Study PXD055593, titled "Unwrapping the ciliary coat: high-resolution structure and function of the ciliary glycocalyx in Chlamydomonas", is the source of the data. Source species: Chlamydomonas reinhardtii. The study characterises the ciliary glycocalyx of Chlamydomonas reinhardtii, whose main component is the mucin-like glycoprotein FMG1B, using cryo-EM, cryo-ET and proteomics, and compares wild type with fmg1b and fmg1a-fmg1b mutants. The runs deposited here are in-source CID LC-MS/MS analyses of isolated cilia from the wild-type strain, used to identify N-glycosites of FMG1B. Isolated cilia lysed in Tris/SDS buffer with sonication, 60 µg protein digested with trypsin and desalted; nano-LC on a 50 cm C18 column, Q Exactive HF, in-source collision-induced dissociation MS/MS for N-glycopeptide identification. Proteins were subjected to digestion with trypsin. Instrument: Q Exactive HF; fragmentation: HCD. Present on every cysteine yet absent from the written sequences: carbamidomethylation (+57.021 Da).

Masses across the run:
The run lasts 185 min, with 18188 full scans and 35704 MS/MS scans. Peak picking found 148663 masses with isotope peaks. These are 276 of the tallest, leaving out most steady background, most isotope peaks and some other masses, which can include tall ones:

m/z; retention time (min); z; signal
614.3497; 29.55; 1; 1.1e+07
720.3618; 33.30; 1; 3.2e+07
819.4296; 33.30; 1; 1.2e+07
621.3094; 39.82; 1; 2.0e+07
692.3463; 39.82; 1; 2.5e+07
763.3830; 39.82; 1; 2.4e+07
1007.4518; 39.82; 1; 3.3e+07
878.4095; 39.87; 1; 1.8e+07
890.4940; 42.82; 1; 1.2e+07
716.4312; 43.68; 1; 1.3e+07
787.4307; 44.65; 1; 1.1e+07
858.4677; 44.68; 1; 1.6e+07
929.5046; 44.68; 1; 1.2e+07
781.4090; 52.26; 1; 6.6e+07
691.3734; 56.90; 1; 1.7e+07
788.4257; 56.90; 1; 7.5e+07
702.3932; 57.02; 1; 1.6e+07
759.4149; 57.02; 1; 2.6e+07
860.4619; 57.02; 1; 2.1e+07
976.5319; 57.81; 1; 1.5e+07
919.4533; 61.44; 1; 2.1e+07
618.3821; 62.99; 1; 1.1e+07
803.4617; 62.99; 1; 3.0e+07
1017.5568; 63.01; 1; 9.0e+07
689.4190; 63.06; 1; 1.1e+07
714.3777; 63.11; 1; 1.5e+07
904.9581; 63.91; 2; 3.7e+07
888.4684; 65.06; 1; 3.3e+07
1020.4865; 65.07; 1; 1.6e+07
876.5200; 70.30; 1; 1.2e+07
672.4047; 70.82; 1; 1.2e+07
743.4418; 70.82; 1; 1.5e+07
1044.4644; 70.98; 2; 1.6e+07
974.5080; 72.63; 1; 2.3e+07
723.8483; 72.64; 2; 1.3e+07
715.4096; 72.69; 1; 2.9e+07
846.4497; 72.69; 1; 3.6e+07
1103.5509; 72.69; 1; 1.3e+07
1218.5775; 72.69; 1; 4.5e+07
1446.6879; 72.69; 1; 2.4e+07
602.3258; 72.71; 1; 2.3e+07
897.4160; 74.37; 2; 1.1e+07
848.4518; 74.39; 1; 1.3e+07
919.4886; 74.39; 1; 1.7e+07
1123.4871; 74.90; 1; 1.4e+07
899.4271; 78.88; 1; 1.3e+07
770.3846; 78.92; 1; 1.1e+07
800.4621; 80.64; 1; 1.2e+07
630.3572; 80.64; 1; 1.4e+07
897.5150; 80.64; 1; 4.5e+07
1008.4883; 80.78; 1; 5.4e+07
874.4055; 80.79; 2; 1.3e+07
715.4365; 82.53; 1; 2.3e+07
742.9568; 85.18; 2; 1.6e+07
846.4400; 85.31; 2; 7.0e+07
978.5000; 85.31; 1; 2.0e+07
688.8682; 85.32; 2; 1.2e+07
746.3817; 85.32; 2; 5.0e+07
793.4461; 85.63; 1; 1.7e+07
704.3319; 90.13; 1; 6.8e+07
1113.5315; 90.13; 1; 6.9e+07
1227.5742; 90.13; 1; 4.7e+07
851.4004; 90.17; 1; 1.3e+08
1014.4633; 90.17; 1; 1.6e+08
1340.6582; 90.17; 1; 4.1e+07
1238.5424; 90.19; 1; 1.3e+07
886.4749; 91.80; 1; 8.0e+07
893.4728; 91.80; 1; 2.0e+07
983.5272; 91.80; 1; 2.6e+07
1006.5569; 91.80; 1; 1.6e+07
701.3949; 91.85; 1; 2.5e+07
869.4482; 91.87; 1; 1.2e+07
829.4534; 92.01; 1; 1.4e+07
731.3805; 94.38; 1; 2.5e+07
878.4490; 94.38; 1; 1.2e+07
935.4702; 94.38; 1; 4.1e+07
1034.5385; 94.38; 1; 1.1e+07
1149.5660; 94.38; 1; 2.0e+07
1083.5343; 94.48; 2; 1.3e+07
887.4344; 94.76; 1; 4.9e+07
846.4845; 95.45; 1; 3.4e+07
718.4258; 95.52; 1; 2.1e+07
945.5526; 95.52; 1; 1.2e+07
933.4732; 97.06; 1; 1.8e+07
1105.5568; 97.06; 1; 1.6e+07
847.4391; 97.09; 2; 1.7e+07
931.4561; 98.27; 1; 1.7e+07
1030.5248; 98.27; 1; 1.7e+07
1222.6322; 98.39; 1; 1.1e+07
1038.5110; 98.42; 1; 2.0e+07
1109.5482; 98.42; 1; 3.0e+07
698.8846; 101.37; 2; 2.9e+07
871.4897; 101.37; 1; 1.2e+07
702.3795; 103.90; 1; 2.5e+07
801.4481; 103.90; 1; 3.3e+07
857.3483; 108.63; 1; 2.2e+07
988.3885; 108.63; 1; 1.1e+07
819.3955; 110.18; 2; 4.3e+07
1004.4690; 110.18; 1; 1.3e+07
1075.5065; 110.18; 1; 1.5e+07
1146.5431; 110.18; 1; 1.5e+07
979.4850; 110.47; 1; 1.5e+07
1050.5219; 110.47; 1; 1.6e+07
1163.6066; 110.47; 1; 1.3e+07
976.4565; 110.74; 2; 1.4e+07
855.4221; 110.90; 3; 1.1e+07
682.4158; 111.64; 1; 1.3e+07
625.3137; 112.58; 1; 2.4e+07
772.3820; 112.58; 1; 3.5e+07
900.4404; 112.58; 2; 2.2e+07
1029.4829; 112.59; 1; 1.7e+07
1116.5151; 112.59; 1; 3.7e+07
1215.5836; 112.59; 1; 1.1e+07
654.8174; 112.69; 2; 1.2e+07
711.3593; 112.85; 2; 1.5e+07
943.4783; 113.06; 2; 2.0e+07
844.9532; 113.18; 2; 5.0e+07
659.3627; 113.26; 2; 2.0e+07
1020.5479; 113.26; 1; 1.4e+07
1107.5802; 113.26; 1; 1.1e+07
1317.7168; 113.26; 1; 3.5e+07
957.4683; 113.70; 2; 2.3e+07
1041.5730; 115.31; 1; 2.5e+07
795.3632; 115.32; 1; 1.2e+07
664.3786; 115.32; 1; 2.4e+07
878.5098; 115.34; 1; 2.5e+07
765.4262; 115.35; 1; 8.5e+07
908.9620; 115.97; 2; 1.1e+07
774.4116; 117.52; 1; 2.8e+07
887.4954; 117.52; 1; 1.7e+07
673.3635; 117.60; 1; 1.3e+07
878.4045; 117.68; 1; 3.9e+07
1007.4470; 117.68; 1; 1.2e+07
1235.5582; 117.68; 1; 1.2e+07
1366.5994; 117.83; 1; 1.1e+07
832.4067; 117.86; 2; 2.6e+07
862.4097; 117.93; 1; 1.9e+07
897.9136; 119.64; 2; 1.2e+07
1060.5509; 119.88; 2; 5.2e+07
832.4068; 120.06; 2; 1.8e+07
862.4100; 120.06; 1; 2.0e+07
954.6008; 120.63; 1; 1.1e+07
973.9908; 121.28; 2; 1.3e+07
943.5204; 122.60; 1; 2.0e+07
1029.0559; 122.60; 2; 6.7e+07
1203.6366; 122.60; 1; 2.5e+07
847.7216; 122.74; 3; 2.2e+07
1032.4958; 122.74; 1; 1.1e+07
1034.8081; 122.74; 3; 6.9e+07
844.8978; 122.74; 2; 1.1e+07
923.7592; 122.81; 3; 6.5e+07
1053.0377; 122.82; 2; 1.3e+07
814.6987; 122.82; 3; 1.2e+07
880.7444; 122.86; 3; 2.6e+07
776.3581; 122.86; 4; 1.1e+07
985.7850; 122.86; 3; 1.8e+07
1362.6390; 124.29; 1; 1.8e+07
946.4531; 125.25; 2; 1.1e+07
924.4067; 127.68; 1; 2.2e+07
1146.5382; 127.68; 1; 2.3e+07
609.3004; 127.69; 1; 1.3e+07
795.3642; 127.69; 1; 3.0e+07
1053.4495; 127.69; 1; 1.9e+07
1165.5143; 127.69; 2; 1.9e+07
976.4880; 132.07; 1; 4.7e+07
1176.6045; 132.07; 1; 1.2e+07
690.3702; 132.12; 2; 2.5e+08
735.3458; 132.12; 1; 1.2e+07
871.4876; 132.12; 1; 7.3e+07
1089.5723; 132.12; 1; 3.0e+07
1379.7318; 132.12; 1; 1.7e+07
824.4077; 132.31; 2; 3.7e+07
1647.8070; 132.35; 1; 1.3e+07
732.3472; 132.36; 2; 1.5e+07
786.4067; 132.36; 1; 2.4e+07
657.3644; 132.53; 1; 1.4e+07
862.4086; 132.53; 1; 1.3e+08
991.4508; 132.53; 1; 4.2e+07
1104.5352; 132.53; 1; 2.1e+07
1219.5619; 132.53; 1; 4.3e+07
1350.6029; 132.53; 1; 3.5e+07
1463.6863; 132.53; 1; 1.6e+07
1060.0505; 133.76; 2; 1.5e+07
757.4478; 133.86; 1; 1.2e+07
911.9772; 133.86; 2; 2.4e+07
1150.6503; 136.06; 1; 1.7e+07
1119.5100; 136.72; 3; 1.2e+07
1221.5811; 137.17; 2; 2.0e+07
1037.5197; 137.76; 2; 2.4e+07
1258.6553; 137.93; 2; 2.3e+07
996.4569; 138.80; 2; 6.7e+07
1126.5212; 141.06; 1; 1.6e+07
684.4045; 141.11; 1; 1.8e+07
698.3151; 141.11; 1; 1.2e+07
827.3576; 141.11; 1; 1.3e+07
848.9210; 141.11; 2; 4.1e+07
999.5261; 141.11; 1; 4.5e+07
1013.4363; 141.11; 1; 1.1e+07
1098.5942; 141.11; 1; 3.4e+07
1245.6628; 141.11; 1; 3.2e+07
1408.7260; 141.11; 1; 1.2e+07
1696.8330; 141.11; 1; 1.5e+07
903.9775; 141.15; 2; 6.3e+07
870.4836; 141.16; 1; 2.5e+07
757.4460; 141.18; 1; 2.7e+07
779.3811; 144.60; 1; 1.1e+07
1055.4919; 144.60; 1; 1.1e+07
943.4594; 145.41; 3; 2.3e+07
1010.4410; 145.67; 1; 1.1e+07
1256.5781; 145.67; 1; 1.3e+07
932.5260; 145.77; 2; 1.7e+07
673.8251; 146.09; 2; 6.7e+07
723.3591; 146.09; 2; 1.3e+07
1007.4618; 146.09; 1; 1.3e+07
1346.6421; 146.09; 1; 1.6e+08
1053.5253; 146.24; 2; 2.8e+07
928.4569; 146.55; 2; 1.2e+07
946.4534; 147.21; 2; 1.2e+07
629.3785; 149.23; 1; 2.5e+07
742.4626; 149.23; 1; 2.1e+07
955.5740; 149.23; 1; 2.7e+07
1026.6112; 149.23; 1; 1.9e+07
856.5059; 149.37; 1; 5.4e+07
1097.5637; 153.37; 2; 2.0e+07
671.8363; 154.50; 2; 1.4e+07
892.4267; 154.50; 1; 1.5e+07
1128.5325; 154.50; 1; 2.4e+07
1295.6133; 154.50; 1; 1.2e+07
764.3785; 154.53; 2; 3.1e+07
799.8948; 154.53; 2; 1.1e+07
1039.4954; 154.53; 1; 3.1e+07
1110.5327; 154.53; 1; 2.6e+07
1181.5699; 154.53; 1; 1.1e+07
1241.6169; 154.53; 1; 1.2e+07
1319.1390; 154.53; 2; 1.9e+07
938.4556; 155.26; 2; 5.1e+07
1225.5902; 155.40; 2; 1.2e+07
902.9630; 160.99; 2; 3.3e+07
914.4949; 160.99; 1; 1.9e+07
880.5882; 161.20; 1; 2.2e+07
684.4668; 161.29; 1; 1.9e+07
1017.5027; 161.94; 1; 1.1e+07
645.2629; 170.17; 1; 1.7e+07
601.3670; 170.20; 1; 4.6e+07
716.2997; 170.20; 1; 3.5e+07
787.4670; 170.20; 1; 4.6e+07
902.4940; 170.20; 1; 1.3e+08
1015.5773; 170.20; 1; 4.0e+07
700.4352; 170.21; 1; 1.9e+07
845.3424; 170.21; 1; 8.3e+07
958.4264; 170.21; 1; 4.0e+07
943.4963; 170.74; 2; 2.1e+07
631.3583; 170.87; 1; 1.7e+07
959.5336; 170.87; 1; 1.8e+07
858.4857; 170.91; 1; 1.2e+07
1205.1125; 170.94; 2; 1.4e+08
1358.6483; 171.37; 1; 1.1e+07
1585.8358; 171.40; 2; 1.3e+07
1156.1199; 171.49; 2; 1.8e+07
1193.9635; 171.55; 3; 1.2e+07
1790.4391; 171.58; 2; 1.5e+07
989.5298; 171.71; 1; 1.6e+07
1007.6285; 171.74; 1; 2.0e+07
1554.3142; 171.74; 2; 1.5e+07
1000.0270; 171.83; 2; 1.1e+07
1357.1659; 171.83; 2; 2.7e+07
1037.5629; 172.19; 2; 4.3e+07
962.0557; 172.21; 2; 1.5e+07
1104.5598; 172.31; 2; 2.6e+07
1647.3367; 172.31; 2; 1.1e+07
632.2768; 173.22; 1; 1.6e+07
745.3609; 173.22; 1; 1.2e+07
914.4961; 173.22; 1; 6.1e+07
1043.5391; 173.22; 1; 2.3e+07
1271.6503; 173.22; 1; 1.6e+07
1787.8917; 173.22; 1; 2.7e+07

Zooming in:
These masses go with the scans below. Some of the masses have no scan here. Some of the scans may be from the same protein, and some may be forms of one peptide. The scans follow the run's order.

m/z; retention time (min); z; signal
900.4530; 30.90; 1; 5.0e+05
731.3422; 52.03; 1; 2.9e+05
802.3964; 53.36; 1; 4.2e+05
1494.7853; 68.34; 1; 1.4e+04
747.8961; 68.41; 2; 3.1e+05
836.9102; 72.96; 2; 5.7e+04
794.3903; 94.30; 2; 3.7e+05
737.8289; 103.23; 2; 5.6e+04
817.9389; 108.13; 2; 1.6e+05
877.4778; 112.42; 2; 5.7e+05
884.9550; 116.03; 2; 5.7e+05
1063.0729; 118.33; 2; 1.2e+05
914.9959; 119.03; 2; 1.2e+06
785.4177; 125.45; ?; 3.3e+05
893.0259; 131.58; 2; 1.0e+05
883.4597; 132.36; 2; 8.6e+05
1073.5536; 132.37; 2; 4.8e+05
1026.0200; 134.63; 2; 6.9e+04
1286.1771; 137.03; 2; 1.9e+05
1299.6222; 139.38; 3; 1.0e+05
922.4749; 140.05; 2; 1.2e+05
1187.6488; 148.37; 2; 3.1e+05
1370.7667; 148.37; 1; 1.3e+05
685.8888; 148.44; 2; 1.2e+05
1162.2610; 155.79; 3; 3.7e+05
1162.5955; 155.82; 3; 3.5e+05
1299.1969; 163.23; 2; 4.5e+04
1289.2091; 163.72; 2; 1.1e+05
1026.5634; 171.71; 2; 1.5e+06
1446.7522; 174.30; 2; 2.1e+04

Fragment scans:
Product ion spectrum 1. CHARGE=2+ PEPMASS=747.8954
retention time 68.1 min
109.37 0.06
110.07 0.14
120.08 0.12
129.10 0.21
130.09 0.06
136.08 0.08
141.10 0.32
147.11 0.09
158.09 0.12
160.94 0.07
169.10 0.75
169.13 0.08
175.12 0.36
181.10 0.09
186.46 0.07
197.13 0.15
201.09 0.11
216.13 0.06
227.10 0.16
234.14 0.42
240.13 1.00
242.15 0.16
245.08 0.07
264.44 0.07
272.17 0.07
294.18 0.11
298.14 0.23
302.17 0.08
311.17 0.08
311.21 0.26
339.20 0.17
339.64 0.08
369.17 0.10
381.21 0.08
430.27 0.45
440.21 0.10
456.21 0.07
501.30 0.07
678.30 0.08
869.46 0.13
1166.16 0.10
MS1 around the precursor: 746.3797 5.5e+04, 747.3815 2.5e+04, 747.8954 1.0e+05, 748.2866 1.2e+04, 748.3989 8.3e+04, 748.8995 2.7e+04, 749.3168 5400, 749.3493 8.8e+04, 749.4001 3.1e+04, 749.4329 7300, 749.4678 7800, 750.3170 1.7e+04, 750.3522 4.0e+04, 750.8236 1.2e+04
Peak identities:
y(1)-H2O: 129.10
y(1)-NH3: 130.09
a(2): 141.10
y(1): 147.11
b(2): 169.10
internal PV-CO: 169.13
internal PV: 197.13
internal EA: 201.09
y(2)-H2O: 216.13
internal EP: 227.10
y(2): 234.14
b(3): 240.13
internal AAV: 242.15
internal PEA: 298.14
internal AAAP: 311.17
a(4): 311.21
b(4): 339.20
internal PEAA: 369.17
y(4): 430.27
internal PEAAA: 440.21
y(5): 501.30
Best hit: PAAVASEPEAAAPVSK (prob. 0.99)

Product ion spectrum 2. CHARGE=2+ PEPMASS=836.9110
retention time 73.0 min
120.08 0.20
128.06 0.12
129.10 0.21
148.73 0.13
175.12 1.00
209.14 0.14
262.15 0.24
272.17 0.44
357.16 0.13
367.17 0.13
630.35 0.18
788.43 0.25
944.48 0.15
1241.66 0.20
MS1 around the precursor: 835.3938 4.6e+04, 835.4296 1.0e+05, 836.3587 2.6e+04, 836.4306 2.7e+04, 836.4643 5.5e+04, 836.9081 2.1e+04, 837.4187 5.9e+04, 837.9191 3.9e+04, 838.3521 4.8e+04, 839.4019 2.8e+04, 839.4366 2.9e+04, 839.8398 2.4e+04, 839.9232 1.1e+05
Peak identities:
y(1): 175.12
y(2): 272.17
y(6): 630.35
y(8): 788.43
y(13): 1241.66
Best hit: AGSSEGGPELSATGTVPR (prob. 0.90)

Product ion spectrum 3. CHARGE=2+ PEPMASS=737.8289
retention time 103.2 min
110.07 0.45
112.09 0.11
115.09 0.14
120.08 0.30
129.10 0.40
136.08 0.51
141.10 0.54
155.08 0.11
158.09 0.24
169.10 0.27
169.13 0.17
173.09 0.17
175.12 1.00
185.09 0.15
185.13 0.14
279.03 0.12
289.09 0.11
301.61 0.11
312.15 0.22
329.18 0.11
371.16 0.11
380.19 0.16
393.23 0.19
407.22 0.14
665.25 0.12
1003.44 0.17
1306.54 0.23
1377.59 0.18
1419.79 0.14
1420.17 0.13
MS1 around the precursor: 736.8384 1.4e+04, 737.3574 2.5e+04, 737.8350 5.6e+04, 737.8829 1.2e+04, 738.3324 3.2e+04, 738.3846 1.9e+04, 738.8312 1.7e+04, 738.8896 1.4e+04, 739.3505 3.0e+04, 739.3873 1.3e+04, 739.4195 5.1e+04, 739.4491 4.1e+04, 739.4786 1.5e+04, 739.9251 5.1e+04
Peak identities:
imm(R-NH3): 112.09
imm(Y): 136.08
a(2): 141.10
y(1)-NH3: 158.09
b(2): 169.10
y(1): 175.12
b(4): 371.16
y(7): 1003.44
y(10): 1306.54
y(11): 1377.59
Best hit: PASDTYYMEIER (prob. 0.80)

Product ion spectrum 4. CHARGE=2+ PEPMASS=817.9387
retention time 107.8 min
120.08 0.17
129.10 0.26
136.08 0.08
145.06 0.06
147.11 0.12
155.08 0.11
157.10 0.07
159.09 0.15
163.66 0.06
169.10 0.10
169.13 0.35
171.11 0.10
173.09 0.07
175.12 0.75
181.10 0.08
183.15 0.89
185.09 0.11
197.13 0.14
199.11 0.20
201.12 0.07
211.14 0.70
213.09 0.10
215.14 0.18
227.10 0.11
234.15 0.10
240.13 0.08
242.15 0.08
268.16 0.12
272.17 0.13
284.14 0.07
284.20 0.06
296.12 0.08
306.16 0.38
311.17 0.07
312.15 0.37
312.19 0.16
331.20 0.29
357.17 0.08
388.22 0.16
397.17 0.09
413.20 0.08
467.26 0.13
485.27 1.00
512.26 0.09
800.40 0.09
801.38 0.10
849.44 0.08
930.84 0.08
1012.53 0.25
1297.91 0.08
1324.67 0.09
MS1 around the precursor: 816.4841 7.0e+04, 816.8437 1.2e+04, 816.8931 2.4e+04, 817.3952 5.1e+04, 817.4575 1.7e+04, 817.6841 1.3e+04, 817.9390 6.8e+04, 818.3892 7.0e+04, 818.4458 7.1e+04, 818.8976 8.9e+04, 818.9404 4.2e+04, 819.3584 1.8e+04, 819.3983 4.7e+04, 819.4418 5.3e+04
Peak identities:
y(1)-H2O: 129.10
y(1): 147.11
internal PG: 155.08
internal PS-CO: 157.10
internal PV-CO: 169.13
internal TP-CO: 171.11
internal TP-H2O: 181.10
a(2): 183.15
internal PS: 185.09
internal PV: 197.13
internal TP: 199.11
b(2): 211.14
internal DP: 213.09
internal LT: 215.14
internal PE: 227.10
y(2): 234.15
internal LPG: 268.16
a(3): 284.20
internal PVD: 312.15
b(3): 312.19
y(3): 331.20
y(4): 388.22
internal TPVD: 413.20
y(5)-H2O: 467.26
y(5): 485.27
b(8): 849.44
y(10): 1012.53
Best hit: PLTPVDPESTLPGPSK (prob. 0.99)

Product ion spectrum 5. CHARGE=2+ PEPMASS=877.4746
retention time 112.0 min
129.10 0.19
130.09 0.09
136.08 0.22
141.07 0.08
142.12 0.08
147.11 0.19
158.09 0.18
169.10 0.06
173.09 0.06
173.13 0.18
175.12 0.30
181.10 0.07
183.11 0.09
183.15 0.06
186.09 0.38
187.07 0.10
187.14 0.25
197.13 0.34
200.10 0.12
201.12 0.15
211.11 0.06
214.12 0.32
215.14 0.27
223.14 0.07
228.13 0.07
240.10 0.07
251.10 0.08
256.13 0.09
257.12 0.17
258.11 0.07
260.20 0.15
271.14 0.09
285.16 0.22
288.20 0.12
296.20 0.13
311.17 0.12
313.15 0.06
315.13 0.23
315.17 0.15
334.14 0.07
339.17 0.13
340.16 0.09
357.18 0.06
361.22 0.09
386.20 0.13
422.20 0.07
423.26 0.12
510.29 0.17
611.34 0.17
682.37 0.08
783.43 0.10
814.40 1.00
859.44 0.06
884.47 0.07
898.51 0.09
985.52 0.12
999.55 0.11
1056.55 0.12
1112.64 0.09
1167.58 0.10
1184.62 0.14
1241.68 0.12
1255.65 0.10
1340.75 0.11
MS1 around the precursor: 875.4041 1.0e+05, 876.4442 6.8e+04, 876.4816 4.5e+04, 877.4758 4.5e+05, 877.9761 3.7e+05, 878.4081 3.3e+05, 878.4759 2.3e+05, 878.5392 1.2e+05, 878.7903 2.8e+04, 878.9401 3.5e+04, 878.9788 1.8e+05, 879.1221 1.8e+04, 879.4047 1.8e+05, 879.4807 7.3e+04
Peak identities:
y(1)-H2O: 129.10
y(1)-NH3: 130.09
imm(Y): 136.08
y(1): 147.11
a(2): 187.14
b(2)-H2O: 197.13
b(2): 215.14
internal NAA: 257.12
y(2): 260.20
internal AAQ: 271.14
internal VNA: 285.16
b(3)-H2O: 296.20
internal TVN: 315.17
internal TVNA: 386.20
y(3): 423.26
y(4): 510.29
y(5): 611.34
y(6): 682.37
y(7): 783.43
y(8): 884.47
y(9): 985.52
y(10): 1056.55
y(11)-NH3: 1167.58
y(11): 1184.62
y(12): 1255.65
Best hit: LTVNAAQATTTATSYLK (prob. 0.99)
Probable second peptide in the scan: GEQVVELTLTTHTLGR, charge 2, m/z 877.48; its peaks: y(1) 175.12, b(2) 187.07, b(3) 315.13, y(8) 898.51, y(9) 999.55, y(10) 1112.64, y(11) 1241.68, y(12) 1340.75

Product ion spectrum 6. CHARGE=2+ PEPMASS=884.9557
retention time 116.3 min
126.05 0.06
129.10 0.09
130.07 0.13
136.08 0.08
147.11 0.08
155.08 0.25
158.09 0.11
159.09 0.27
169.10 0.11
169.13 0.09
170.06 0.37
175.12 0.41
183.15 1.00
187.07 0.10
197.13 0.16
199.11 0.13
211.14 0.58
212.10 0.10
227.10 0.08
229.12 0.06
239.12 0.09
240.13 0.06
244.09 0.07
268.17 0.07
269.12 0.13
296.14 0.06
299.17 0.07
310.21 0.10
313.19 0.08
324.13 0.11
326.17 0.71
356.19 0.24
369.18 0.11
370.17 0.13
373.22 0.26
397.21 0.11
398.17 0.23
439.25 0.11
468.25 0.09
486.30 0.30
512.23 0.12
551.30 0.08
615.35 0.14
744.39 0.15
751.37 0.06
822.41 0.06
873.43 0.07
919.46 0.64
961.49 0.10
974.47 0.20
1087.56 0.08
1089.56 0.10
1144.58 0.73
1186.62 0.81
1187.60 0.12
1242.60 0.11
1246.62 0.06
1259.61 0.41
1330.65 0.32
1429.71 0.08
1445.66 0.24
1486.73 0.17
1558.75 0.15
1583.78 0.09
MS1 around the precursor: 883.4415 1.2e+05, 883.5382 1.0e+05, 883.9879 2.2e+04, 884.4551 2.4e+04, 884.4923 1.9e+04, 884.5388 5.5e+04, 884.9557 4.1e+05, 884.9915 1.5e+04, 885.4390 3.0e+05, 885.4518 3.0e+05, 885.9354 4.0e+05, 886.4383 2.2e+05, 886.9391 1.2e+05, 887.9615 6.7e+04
Peak identities:
y(1)-NH3: 158.09
y(1): 175.12
a(2): 183.15
internal DA: 187.07
internal PT: 199.11
b(2): 211.14
internal LD: 229.12
internal AN[+0.9840]G: 244.09
internal PLD: 326.17
y(3)-NH3: 356.19
y(3): 373.22
internal PLDA: 397.21
b(4): 439.25
y(4): 486.30
internal PLDAN[+0.9840]: 512.23
y(5): 615.35
y(6): 744.39
y(7): 873.43
y(8): 974.47
y(9): 1087.56
y(10): 1144.58
y(11): 1259.61
y(12): 1330.65
y(13): 1445.66
y(14): 1558.75
Best hit: LPLDAN[+0.9840]GLTEEELPTR (prob. 0.99)

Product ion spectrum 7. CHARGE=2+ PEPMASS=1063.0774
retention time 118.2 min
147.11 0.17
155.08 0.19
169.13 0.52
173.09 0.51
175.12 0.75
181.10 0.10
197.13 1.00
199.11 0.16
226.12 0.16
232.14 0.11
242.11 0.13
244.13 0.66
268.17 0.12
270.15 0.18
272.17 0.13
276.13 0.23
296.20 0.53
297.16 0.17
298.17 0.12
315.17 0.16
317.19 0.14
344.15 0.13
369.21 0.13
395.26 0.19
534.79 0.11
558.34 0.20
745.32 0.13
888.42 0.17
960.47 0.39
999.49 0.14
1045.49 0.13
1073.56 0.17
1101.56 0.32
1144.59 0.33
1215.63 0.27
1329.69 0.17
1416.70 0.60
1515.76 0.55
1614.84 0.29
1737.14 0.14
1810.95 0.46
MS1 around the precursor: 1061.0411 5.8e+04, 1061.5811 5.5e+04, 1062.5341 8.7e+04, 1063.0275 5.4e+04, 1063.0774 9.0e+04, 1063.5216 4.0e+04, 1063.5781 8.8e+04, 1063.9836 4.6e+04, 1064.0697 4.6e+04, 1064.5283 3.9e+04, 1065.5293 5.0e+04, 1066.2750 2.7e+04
Peak identities:
b(2)-H2O: 155.08
internal PV-CO: 169.13
b(2): 173.09
y(1): 175.12
internal PV: 197.13
b(3)-H2O: 226.12
b(3): 244.13
internal APV: 268.17
internal PVV: 296.20
b(4)-H2O: 297.16
b(4): 315.17
y(3): 317.19
internal PVVV: 395.26
y(5): 558.34
y(9): 960.47
y(10): 1073.56
y(11): 1144.59
y(12): 1215.63
y(13): 1329.69
y(14): 1416.70
y(15): 1515.76
y(16): 1614.84
y(18): 1810.95
Best hit: TAAAPVVVSNAALGESELQAAR (prob. 0.99)

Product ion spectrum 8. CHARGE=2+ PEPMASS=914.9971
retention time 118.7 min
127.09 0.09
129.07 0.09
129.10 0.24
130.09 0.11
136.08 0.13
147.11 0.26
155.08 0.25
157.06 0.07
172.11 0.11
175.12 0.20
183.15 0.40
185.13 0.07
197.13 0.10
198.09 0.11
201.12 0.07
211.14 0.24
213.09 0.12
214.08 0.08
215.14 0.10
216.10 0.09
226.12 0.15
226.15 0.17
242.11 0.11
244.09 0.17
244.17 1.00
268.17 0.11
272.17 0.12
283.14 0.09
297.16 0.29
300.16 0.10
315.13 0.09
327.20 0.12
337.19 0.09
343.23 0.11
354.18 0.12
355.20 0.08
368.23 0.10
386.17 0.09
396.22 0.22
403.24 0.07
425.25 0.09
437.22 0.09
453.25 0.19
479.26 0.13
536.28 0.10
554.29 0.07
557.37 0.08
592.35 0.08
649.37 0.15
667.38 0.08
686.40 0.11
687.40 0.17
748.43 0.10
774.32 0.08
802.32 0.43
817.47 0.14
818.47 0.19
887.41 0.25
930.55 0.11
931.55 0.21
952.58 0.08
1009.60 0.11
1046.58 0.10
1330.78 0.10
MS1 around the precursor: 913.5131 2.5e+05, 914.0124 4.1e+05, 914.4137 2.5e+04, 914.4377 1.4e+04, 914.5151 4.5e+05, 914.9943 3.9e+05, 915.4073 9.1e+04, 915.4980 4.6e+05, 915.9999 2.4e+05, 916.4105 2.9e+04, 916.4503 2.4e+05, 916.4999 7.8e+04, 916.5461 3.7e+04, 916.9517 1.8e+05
Peak identities:
b(2): 129.07
y(1)-H2O: 129.10
y(1)-NH3: 130.09
imm(Y): 136.08
y(1): 147.11
b(3)-H2O: 198.09
b(3): 216.10
internal PGA: 226.12
y(2)-H2O: 226.15
internal SGP: 242.11
y(2): 244.17
internal GPL: 268.17
internal GPGA: 283.14
internal PGAA: 297.16
y(3): 343.23
internal SGPL: 355.20
internal PGAAV: 396.22
y(5): 557.37
y(10): 952.58
y(11): 1009.60
Best hit: AGSSSGPLYGPGAAVTIVPK (prob. 0.90)

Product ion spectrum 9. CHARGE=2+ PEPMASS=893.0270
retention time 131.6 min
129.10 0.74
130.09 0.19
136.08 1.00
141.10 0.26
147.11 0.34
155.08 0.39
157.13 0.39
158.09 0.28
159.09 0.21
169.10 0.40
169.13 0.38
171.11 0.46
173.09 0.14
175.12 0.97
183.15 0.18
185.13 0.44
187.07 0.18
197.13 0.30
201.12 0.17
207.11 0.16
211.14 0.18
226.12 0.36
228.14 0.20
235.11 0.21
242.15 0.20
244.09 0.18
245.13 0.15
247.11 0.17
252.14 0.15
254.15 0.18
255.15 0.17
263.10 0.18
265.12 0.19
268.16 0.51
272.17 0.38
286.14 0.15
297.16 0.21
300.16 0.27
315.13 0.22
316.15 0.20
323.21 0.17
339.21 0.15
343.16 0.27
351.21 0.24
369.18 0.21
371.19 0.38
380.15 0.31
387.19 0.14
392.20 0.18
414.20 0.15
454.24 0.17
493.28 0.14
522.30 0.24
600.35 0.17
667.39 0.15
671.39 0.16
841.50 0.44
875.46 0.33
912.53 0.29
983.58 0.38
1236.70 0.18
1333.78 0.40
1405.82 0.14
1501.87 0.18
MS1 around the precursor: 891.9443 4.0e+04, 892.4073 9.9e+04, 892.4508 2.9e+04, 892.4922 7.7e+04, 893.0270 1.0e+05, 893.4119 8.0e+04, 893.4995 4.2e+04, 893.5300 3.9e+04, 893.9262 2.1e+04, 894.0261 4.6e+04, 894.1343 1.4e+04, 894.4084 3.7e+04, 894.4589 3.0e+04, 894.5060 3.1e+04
Peak identities:
y(1)-NH3: 158.09
b(2): 171.11
y(1): 175.12
internal APG: 226.12
internal VAA: 242.15
internal PGP: 252.14
internal GPV: 254.15
internal AAPG: 297.16
internal PVAA: 339.21
internal PGPV: 351.21
internal PGPVAA: 493.28
y(6): 600.35
y(15)++: 667.39
y(7): 671.39
y(9): 841.50
y(10): 912.53
y(11): 983.58
y(14): 1236.70
y(15): 1333.78
y(17): 1501.87
Best hit: VALPAPGPVAAGLAAPGTVR (prob. 0.99)

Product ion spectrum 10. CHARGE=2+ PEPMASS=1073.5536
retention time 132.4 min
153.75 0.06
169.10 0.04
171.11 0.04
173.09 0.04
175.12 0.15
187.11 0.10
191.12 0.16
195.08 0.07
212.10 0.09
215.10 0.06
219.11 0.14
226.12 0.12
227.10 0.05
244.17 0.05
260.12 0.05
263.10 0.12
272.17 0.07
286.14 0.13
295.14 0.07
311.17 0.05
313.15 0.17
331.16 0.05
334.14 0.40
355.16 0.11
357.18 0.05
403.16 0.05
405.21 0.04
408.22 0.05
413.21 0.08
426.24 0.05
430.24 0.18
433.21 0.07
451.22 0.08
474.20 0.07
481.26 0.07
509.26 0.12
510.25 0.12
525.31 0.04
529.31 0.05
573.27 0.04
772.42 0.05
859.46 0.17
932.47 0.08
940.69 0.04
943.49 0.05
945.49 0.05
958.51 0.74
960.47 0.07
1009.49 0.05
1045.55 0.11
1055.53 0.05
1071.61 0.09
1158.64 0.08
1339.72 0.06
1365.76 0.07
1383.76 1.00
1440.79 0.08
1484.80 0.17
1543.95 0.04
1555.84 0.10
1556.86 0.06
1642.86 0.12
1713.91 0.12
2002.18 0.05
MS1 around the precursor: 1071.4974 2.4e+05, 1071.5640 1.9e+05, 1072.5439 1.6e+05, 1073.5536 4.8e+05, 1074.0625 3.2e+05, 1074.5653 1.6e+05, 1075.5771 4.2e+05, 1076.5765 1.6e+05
Peak identities:
internal VS-H2O: 169.10
internal VA: 171.11
internal AT: 173.09
y(1): 175.12
internal VS: 187.11
a(2): 191.12
internal DV: 215.10
b(2): 219.11
internal PQ: 226.12
internal SAT: 260.12
internal FD: 263.10
internal DVA: 286.14
internal PQS-H2O: 295.14
internal PQS: 313.15
internal ASAT: 331.16
b(3): 334.14
internal SATP: 357.18
a(4): 405.21
y(4)-NH3: 413.21
y(4): 430.24
b(4): 433.21
internal PQSIV: 525.31
y(5): 529.31
b(6)-H2O: 573.27
y(8): 772.42
y(9): 859.46
y(10): 958.51
y(11): 1071.61
y(12): 1158.64
y(14)-H2O: 1365.76
y(14): 1383.76
y(15): 1484.80
y(16): 1555.84
y(17): 1642.86
y(18): 1713.91
Best hit: AFDVASATPQSIVSATAVGPTR (prob. 0.90)

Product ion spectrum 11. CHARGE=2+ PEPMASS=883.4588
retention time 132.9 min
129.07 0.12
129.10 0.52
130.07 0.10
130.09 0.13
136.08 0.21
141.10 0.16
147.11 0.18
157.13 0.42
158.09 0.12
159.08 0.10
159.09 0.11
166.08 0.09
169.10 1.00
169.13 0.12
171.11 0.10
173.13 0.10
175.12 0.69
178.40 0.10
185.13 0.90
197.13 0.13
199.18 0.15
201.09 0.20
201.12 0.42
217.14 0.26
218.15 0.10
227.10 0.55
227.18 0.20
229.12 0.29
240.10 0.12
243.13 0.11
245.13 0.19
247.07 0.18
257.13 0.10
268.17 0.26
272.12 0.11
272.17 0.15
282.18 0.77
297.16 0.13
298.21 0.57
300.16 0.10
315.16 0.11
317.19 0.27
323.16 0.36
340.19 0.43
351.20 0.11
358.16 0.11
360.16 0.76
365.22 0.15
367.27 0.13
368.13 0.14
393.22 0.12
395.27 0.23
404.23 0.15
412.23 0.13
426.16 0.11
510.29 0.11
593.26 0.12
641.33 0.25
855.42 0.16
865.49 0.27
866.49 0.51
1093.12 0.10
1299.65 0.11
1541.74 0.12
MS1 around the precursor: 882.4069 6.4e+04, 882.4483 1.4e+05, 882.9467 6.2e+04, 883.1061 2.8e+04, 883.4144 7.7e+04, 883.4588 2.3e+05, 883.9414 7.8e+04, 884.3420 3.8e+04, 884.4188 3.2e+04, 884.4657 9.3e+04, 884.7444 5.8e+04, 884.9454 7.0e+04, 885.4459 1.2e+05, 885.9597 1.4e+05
Peak identities: none
Best hit: no peptide assigned

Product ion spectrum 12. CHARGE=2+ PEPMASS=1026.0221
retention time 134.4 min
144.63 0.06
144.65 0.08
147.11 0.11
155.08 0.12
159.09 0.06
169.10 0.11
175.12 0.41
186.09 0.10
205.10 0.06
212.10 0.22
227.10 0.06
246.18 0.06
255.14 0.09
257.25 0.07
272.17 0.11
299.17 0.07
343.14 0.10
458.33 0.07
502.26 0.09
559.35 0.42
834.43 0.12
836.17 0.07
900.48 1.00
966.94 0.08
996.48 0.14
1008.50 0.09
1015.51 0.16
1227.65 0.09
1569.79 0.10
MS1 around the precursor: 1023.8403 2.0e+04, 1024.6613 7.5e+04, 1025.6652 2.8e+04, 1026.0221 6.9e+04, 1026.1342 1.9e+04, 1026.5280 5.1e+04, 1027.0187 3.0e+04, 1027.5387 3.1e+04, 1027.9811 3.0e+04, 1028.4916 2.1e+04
Peak identities:
internal GP: 155.08
y(1): 175.12
b(3): 186.09
internal PGG: 212.10
internal PE: 227.10
internal PGGM: 343.14
y(5): 559.35
y(8): 900.48
y(9): 1015.51
y(11): 1227.65
y(15): 1569.79
Best hit: GGAAAGPPGGMLVDPEDGILTR (prob. 0.90)

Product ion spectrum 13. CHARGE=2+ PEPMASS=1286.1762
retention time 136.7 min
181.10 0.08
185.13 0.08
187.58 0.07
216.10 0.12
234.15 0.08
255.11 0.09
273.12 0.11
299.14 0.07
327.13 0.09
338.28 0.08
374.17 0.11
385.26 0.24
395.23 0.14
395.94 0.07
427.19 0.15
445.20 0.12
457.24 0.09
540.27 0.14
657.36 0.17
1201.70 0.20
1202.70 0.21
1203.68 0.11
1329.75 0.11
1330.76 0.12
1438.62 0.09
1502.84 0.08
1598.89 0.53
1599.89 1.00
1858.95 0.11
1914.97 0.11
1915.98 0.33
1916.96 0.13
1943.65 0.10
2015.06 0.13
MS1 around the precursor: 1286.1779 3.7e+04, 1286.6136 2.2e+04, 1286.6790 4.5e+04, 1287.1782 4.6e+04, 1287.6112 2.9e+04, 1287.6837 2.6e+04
Peak identities:
b(3)-H2O: 255.11
b(3): 273.12
b(4): 374.17
y(3): 385.26
b(5)-H2O: 427.19
b(5): 445.20
b(6)-H2O: 540.27
b(7): 657.36
y(11): 1201.70
y(11) isotope: 1202.70
y(13): 1329.75
y(13) isotope: 1330.76
y(16): 1598.89
y(16) isotope: 1599.89
y(20): 1914.97
Best hit: TGNTALVGGSDPATGAPYVATTALPIR (prob. 0.90)

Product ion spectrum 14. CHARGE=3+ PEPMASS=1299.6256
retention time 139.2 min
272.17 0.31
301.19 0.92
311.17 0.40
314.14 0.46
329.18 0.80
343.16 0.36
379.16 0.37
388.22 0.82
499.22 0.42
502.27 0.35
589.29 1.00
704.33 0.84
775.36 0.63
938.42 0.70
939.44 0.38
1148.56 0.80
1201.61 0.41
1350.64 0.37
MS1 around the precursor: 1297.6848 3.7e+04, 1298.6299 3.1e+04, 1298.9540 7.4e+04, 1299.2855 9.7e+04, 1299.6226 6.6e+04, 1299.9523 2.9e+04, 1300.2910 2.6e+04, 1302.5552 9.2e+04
Peak identities:
y(3): 301.19
b(4)-H2O: 311.17
internal PDT: 314.14
b(4): 329.18
internal GDAV: 343.16
y(4): 388.22
internal PDTNA: 499.22
y(5): 502.27
y(6): 589.29
y(7): 704.33
y(8): 775.36
y(9): 938.42
y(11): 1148.56
Best hit: LSGAIYDAGDAVDIPDTNAGLNGATATSNPLYADSNSGPK picked at isotope +3 (prob. 0.25); alternatively LSGAIYDAGDAVDIPDTNAGLNGATATSN[+0.9840]PLYADSNSGPK picked at isotope +2 (prob. 0.20); alternatively LSGAIYDAGDAVDIPDTNAGLN[+0.9840]GATATSNPLYADSNSGPK picked at isotope +2 (prob. 0.10)
The 1 Da shift has two readings: isotope or deamidation.

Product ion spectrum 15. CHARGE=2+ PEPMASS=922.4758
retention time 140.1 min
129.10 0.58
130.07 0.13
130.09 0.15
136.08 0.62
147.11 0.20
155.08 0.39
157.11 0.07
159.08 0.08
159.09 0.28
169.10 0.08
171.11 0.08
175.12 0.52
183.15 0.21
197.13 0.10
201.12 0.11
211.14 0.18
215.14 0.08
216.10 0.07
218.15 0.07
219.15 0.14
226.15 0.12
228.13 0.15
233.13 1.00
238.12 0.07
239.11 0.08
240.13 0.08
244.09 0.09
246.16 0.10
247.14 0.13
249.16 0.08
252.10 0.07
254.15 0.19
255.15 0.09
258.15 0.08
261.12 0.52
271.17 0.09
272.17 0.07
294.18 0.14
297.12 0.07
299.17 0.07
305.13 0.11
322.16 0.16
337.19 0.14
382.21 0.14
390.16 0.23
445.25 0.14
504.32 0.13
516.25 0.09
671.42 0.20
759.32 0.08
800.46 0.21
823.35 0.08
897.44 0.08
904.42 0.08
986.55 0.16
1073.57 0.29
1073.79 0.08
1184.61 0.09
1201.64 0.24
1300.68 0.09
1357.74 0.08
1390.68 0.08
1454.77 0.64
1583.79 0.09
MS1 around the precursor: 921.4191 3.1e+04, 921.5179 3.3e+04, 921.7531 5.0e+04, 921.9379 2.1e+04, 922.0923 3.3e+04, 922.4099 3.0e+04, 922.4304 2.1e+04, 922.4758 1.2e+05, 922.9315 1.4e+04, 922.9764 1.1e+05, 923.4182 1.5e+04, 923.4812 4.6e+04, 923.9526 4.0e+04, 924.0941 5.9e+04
Peak identities:
imm(Y): 136.08
internal PG: 155.08
y(1)-H2O: 157.11
imm(W): 159.09
y(1): 175.12
internal QS: 216.10
internal VQ: 228.13
a(2): 233.13
y(2): 246.16
internal PGV: 254.15
b(2): 261.12
internal PGVQ: 382.21
b(3): 390.16
y(4): 445.25
internal SWEL: 516.25
y(6): 671.42
y(7): 800.46
y(8): 986.55
y(9): 1073.57
y(10)-NH3: 1184.61
y(10): 1201.64
y(13): 1454.77
Best hit: PYEPGVQSWELIAQAR (prob. 0.99)

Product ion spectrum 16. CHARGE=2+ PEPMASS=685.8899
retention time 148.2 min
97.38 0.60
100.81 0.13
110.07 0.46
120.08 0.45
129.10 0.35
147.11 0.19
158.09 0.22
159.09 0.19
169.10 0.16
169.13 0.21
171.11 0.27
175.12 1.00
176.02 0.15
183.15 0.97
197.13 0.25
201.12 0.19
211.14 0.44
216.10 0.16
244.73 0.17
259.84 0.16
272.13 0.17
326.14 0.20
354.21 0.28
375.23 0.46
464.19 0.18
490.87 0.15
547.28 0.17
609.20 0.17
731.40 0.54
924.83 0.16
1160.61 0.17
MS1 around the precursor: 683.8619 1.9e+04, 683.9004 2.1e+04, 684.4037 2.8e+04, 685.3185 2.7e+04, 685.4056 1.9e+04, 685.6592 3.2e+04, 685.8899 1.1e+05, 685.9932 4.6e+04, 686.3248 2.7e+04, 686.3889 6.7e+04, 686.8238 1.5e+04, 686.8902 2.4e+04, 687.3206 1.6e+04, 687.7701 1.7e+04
Peak identities:
y(1)-NH3: 158.09
internal IG: 171.11
y(1): 175.12
a(2): 183.15
internal TV: 201.12
b(2): 211.14
internal TN: 216.10
y(3): 375.23
y(5): 547.28
y(7): 731.40
Best hit: PLTTNIAIGDTVR (prob. 0.85)

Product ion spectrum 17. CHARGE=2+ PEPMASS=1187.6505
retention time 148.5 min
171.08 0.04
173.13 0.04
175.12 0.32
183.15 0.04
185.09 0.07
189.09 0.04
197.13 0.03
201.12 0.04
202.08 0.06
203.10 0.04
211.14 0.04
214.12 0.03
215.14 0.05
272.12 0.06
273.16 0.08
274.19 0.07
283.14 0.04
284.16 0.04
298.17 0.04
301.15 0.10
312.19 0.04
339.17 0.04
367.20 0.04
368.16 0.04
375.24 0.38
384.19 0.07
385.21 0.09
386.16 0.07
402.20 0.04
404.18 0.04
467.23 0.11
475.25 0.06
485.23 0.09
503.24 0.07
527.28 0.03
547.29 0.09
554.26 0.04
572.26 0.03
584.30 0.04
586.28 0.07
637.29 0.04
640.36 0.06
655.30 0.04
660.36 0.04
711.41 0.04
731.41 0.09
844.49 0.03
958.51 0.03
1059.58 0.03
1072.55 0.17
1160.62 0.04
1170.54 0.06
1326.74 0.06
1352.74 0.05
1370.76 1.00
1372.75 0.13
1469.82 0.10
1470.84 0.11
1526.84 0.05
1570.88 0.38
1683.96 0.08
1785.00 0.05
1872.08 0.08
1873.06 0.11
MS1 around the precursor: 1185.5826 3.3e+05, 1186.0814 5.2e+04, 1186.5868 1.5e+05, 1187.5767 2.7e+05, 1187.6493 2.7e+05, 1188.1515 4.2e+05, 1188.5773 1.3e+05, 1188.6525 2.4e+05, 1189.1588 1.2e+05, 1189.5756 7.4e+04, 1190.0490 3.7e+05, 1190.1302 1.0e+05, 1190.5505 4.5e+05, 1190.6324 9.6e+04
Relative to scan 16, this peptide measures about 1003.52 Da heavier. Shared peaks include scan 16's y(1), y(3), y(5) and y(7).
Peak identities:
internal TS-H2O: 171.08
internal TV-CO: 173.13
y(1): 175.12
internal PL-CO: 183.15
b(2)-H2O: 185.09
internal TS: 189.09
internal VP: 197.13
internal TV: 201.12
internal SGG: 202.08
b(2): 203.10
internal PL: 211.14
internal GGV: 214.12
internal TI: 215.14
b(3)-H2O: 272.12
y(2): 274.19
internal TVP: 298.17
internal SGGV: 301.15
internal PLT: 312.19
y(3): 375.24
b(5)-H2O: 386.16
b(5): 404.18
a(6): 475.25
b(6)-H2O: 485.23
b(6): 503.24
internal PLTTN: 527.28
y(5): 547.29
b(7)-H2O: 572.26
internal PLTTNI: 640.36
y(6): 660.36
y(7): 731.41
y(8): 844.49
y(9): 958.51
y(10): 1059.58
y(11): 1160.62
y(13)-H2O: 1352.74
y(13): 1370.76
y(14): 1469.82
y(15): 1570.88
y(16): 1683.96
y(17): 1785.00
y(18): 1872.08
Best hit: TTSGGVSTITVPLTTNIAIGDTVR (prob. 0.99)

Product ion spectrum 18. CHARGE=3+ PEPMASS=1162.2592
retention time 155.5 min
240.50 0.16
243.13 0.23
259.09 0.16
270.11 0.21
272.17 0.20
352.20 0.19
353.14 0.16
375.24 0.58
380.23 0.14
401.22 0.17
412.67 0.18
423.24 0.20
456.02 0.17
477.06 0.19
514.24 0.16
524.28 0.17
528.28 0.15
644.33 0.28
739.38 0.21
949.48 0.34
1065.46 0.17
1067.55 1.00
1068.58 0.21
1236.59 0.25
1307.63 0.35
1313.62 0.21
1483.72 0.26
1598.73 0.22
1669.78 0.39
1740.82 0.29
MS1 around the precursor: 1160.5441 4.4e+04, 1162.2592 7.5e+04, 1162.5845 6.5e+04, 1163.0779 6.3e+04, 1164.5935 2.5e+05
Peak identities:
internal PGD: 270.11
b(3): 352.20
y(3): 375.24
b(4): 423.24
b(5): 524.28
y(6): 644.33
b(7): 739.38
y(9): 949.48
y(12): 1236.59
y(13): 1307.63
Best hit: TLHATTNPCVLSGGNVLTLNLAATDSFAPGDTVR picked at isotope +1 (prob. 0.60); alternatively TLHATTNPCVLSGGN[+0.9840]VLTLNLAATDSFAPGDTVR (prob. 0.15); alternatively TLHATTNPCVLSGGNVLTLN[+0.9840]LAATDSFAPGDTVR (prob. 0.10)
The 1 Da shift has two readings: isotope or deamidation.

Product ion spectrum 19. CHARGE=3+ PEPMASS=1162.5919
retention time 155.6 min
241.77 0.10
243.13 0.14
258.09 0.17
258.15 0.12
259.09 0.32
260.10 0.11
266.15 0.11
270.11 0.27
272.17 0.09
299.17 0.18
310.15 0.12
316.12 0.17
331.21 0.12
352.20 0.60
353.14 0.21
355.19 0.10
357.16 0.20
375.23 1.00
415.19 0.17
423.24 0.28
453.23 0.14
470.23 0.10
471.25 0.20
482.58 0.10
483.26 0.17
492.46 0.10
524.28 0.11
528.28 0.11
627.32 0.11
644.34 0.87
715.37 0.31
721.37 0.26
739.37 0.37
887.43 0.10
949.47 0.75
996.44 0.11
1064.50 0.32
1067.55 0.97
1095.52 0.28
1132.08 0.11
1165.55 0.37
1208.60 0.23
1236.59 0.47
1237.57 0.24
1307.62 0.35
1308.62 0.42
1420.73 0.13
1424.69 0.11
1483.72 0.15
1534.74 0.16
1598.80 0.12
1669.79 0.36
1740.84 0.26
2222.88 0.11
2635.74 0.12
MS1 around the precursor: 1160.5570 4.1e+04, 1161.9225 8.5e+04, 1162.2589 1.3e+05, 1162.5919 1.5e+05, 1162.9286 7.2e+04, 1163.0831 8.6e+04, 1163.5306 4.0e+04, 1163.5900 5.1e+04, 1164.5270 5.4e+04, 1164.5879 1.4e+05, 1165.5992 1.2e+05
Peak identities:
internal PC: 258.09
internal LSG: 258.15
internal CV: 260.10
internal PGD: 270.11
internal NLA: 299.17
internal HAT: 310.15
internal SGGN: 316.12
b(3): 352.20
internal PCV: 357.16
y(3): 375.23
b(4): 423.24
b(5): 524.28
y(6)-NH3: 627.32
y(6): 644.34
y(7): 715.37
b(7)-H2O: 721.37
b(7): 739.37
y(9): 949.47
b(9): 996.44
y(10): 1064.50
b(10): 1095.52
y(11): 1165.55
b(11): 1208.60
y(12): 1236.59
y(13): 1307.62
y(13) isotope: 1308.62
y(14): 1420.73
y(15): 1534.74
Best hit: TLHATTNPCVLSGGNVLTLNLAATDSFAPGDTVR picked at isotope +2 (prob. 0.65); alternatively TLHATTNPCVLSGGN[+0.9840]VLTLNLAATDSFAPGDTVR picked at isotope +1 (prob. 0.30)
The 1 Da shift has two readings: isotope or deamidation.

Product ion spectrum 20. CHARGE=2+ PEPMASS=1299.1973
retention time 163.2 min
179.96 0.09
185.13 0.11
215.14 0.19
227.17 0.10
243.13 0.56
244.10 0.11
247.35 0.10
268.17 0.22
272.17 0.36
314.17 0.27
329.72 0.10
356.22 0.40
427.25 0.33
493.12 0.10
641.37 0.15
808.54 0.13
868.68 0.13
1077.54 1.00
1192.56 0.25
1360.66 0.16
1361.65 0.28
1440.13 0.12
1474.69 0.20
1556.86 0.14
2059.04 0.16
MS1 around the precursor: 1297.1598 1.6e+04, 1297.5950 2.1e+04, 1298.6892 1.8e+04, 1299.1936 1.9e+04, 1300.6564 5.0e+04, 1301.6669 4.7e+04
Peak identities:
internal LA: 185.13
a(2): 215.14
b(2): 243.13
internal PAV: 268.17
internal ELA: 314.17
b(3): 356.22
b(4): 427.25
y(10): 1077.54
y(11): 1192.56
y(13): 1360.66
y(14): 1474.69
Best hit: LELALPAVTTINPAN[+0.9840]GCPSSLTLSR picked at isotope +1 (prob. 0.85)

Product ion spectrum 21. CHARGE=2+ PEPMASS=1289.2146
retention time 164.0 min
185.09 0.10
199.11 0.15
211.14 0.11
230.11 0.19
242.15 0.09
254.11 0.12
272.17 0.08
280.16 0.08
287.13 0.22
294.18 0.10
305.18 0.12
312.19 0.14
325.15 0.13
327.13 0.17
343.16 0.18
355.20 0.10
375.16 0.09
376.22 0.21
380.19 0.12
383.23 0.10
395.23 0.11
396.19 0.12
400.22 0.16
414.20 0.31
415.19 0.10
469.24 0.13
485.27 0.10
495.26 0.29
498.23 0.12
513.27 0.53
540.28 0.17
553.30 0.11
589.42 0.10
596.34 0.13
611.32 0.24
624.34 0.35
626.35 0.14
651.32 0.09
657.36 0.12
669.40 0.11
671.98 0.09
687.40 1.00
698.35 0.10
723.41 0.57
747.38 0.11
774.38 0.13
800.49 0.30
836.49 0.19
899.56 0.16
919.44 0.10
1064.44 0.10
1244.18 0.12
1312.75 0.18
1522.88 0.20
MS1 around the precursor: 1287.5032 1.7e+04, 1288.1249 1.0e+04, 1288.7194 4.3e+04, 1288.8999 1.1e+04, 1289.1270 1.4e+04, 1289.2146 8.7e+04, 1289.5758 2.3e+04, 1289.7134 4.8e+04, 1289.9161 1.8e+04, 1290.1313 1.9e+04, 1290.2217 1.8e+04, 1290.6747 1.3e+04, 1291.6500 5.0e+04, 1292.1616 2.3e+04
Peak identities:
internal TGA: 230.11
internal AAV: 242.15
internal GTGA: 287.13
internal IPT-H2O: 294.18
y(3): 305.18
internal IPT: 312.19
internal PSSA: 343.16
y(4): 376.22
internal PTIA: 383.23
internal PLPS: 395.23
b(5): 400.22
internal PSSAA: 414.20
b(6)-H2O: 469.24
internal PSSAAV: 513.27
b(7)-H2O: 540.28
internal PLPSSA: 553.30
b(8)-H2O: 611.32
y(7)-H2O: 669.40
y(7): 687.40
b(9)-H2O: 774.38
y(8): 800.49
y(9): 899.56
y(14): 1312.75
y(16): 1522.88
Best hit: LGTGASAAYYVPLPSSAAVIPTIASAK picked at isotope +1 (prob. 0.90)

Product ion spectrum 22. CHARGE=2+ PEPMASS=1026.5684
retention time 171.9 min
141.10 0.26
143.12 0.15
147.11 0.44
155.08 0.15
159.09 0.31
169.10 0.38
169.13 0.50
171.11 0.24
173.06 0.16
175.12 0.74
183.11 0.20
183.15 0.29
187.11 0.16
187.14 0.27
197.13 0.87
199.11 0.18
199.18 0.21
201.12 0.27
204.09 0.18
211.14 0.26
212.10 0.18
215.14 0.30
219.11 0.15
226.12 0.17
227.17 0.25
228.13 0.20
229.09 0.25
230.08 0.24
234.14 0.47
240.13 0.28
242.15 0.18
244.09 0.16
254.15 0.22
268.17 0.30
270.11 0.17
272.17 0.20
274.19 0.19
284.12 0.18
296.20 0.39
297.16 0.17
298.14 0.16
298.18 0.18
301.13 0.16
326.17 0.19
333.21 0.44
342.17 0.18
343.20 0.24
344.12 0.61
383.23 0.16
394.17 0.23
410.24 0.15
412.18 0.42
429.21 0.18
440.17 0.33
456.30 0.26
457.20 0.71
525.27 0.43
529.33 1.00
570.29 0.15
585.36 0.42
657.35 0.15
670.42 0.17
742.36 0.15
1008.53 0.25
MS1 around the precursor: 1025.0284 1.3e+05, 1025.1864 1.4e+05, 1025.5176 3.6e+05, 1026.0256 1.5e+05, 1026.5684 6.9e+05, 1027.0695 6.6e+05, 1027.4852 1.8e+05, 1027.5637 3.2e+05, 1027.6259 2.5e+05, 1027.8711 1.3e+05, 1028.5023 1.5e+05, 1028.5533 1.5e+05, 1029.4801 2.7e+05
Peak identities:
y(1): 147.11
imm(W): 159.09
b(2): 173.06
internal GGN: 229.09
b(3): 230.08
y(2): 234.14
internal PVV: 296.20
y(3): 333.21
b(4): 344.12
internal PVVS: 383.23
a(5): 429.21
b(5)-NH3: 440.17
b(5): 457.20
y(5): 529.33
b(6): 570.29
Best hit: DGGNLILVDGGVGGWLPVVSK (prob. 0.90)

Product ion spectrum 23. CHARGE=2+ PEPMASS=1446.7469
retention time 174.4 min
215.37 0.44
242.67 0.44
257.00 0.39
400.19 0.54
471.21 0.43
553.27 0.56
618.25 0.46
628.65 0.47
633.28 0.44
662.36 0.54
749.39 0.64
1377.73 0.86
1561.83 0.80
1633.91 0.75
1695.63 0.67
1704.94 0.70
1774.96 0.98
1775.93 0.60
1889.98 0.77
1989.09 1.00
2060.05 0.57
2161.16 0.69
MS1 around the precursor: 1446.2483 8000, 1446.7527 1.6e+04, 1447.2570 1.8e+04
Peak identities:
b(7): 618.25
y(6): 662.36
y(7): 749.39
y(13): 1377.73
y(15): 1561.83
y(18): 1774.96
y(19): 1889.98
y(20): 1989.09
y(21): 2060.05
y(22): 2161.16
Best hit: SDAMAAALTAVDAAAALTELLATSPYGAVR picked at isotope +1 (prob. 0.90)

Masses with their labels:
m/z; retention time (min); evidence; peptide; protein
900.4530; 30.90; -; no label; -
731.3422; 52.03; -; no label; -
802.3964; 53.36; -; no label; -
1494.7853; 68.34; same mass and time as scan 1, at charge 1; PAAVASEPEAAAPVSK; Uncharacterized protein (A8IUF4)
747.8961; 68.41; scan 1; PAAVASEPEAAAPVSK; Uncharacterized protein (A8IUF4)
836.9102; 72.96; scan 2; AGSSEGGPELSATGTVPR; Uncharacterized protein (A8IUF4)
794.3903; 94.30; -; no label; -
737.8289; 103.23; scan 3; PASDTYYMEIER (uncertain); Kinesin motor domain-containing protein (A0A2K3D9E0), if the peptide is right
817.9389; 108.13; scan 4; PLTPVDPESTLPGPSK; Uncharacterized protein (A8IUF4)
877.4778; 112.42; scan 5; LTVNAAQATTTATSYLK; Uncharacterized protein (A0A2K3CNK7)
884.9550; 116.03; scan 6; LPLDAN[+0.9840]GLTEEELPTR; Uncharacterized protein (A8IUF4)
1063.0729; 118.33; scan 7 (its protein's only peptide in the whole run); TAAAPVVVSNAALGESELQAAR; EF-hand domain-containing protein (A0A2K3DV58) (rests on one peptide)
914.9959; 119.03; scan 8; AGSSSGPLYGPGAAVTIVPK; Uncharacterized protein (A0A2K3CNK7)
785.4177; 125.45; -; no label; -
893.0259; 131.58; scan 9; VALPAPGPVAAGLAAPGTVR; Cyclic nucleotide-binding domain-containing protein (A0A2K3DLJ1)
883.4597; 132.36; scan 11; no label; -
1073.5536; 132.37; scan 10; AFDVASATPQSIVSATAVGPTR; Uncharacterized protein (A0A2K3CNK7)
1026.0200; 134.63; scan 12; GGAAAGPPGGMLVDPEDGILTR; Kinesin motor domain-containing protein (A0A2K3D9E0)
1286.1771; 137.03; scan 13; TGNTALVGGSDPATGAPYVATTALPIR; Uncharacterized protein (A0A2K3CNK7)
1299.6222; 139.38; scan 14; LSGAIYDAGDAVDIPDTNAGLNGATATSNPLYADSNSGPK picked at isotope +3 (only a guess); Uncharacterized protein (A0A2K3CNK7), if the peptide is right
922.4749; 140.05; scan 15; PYEPGVQSWELIAQAR; Cyclic nucleotide-binding domain-containing protein (A0A2K3DLJ1)
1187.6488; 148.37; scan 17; TTSGGVSTITVPLTTNIAIGDTVR; Uncharacterized protein (A0A2K3CNK7)
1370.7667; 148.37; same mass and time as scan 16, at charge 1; PLTTNIAIGDTVR; Uncharacterized protein (A0A2K3CNK7)
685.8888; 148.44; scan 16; PLTTNIAIGDTVR; Uncharacterized protein (A0A2K3CNK7)
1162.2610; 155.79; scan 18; TLHATTNPCVLSGGNVLTLNLAATDSFAPGDTVR picked at isotope +1 (uncertain); Uncharacterized protein (A0A2K3CNK7)
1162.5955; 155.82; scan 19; TLHATTNPCVLSGGNVLTLNLAATDSFAPGDTVR picked at isotope +2 (uncertain); Uncharacterized protein (A0A2K3CNK7)
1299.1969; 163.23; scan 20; LELALPAVTTINPAN[+0.9840]GCPSSLTLSR picked at isotope +1; Uncharacterized protein (A0A2K3CNK7)
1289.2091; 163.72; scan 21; LGTGASAAYYVPLPSSAAVIPTIASAK picked at isotope +1; Uncharacterized protein (A0A2K3CNK7)
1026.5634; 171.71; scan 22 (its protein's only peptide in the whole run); DGGNLILVDGGVGGWLPVVSK; Uncharacterized protein (A0A2K3DC16) (rests on one peptide)
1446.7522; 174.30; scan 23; SDAMAAALTAVDAAAALTELLATSPYGAVR picked at isotope +1; Uncharacterized protein (A8IUF4)

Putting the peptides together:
- Scans 1, 2, 4, 6 and 23: 5 peptides of Uncharacterized protein (CHLRE_14g624900v5, A8IUF4). These scans cover residues 160-175, 236-265, 428-443, 672-689 and 698-713 of its 794 residues.
- Scans 5, 8, 10, 13, 16, 17, 18, 19, 20 and 21: 9 peptides of Uncharacterized protein (CHLRE_18g750047v5, A0A2K3CNK7). These scans cover residues 1160-1186, 1573-1606, 1802-1825, 2352-2368, 2626-2672, 3214-3233 and 3551-3577 of its 4534 residues. Scan 14 may belong here too.
- Scans 9 and 15: 2 peptides of Cyclic nucleotide-binding domain-containing protein (CHLRE_07g354650v5, A0A2K3DLJ1). These scans cover residues 2604-2619 and 2656-2675 of its 3624 residues.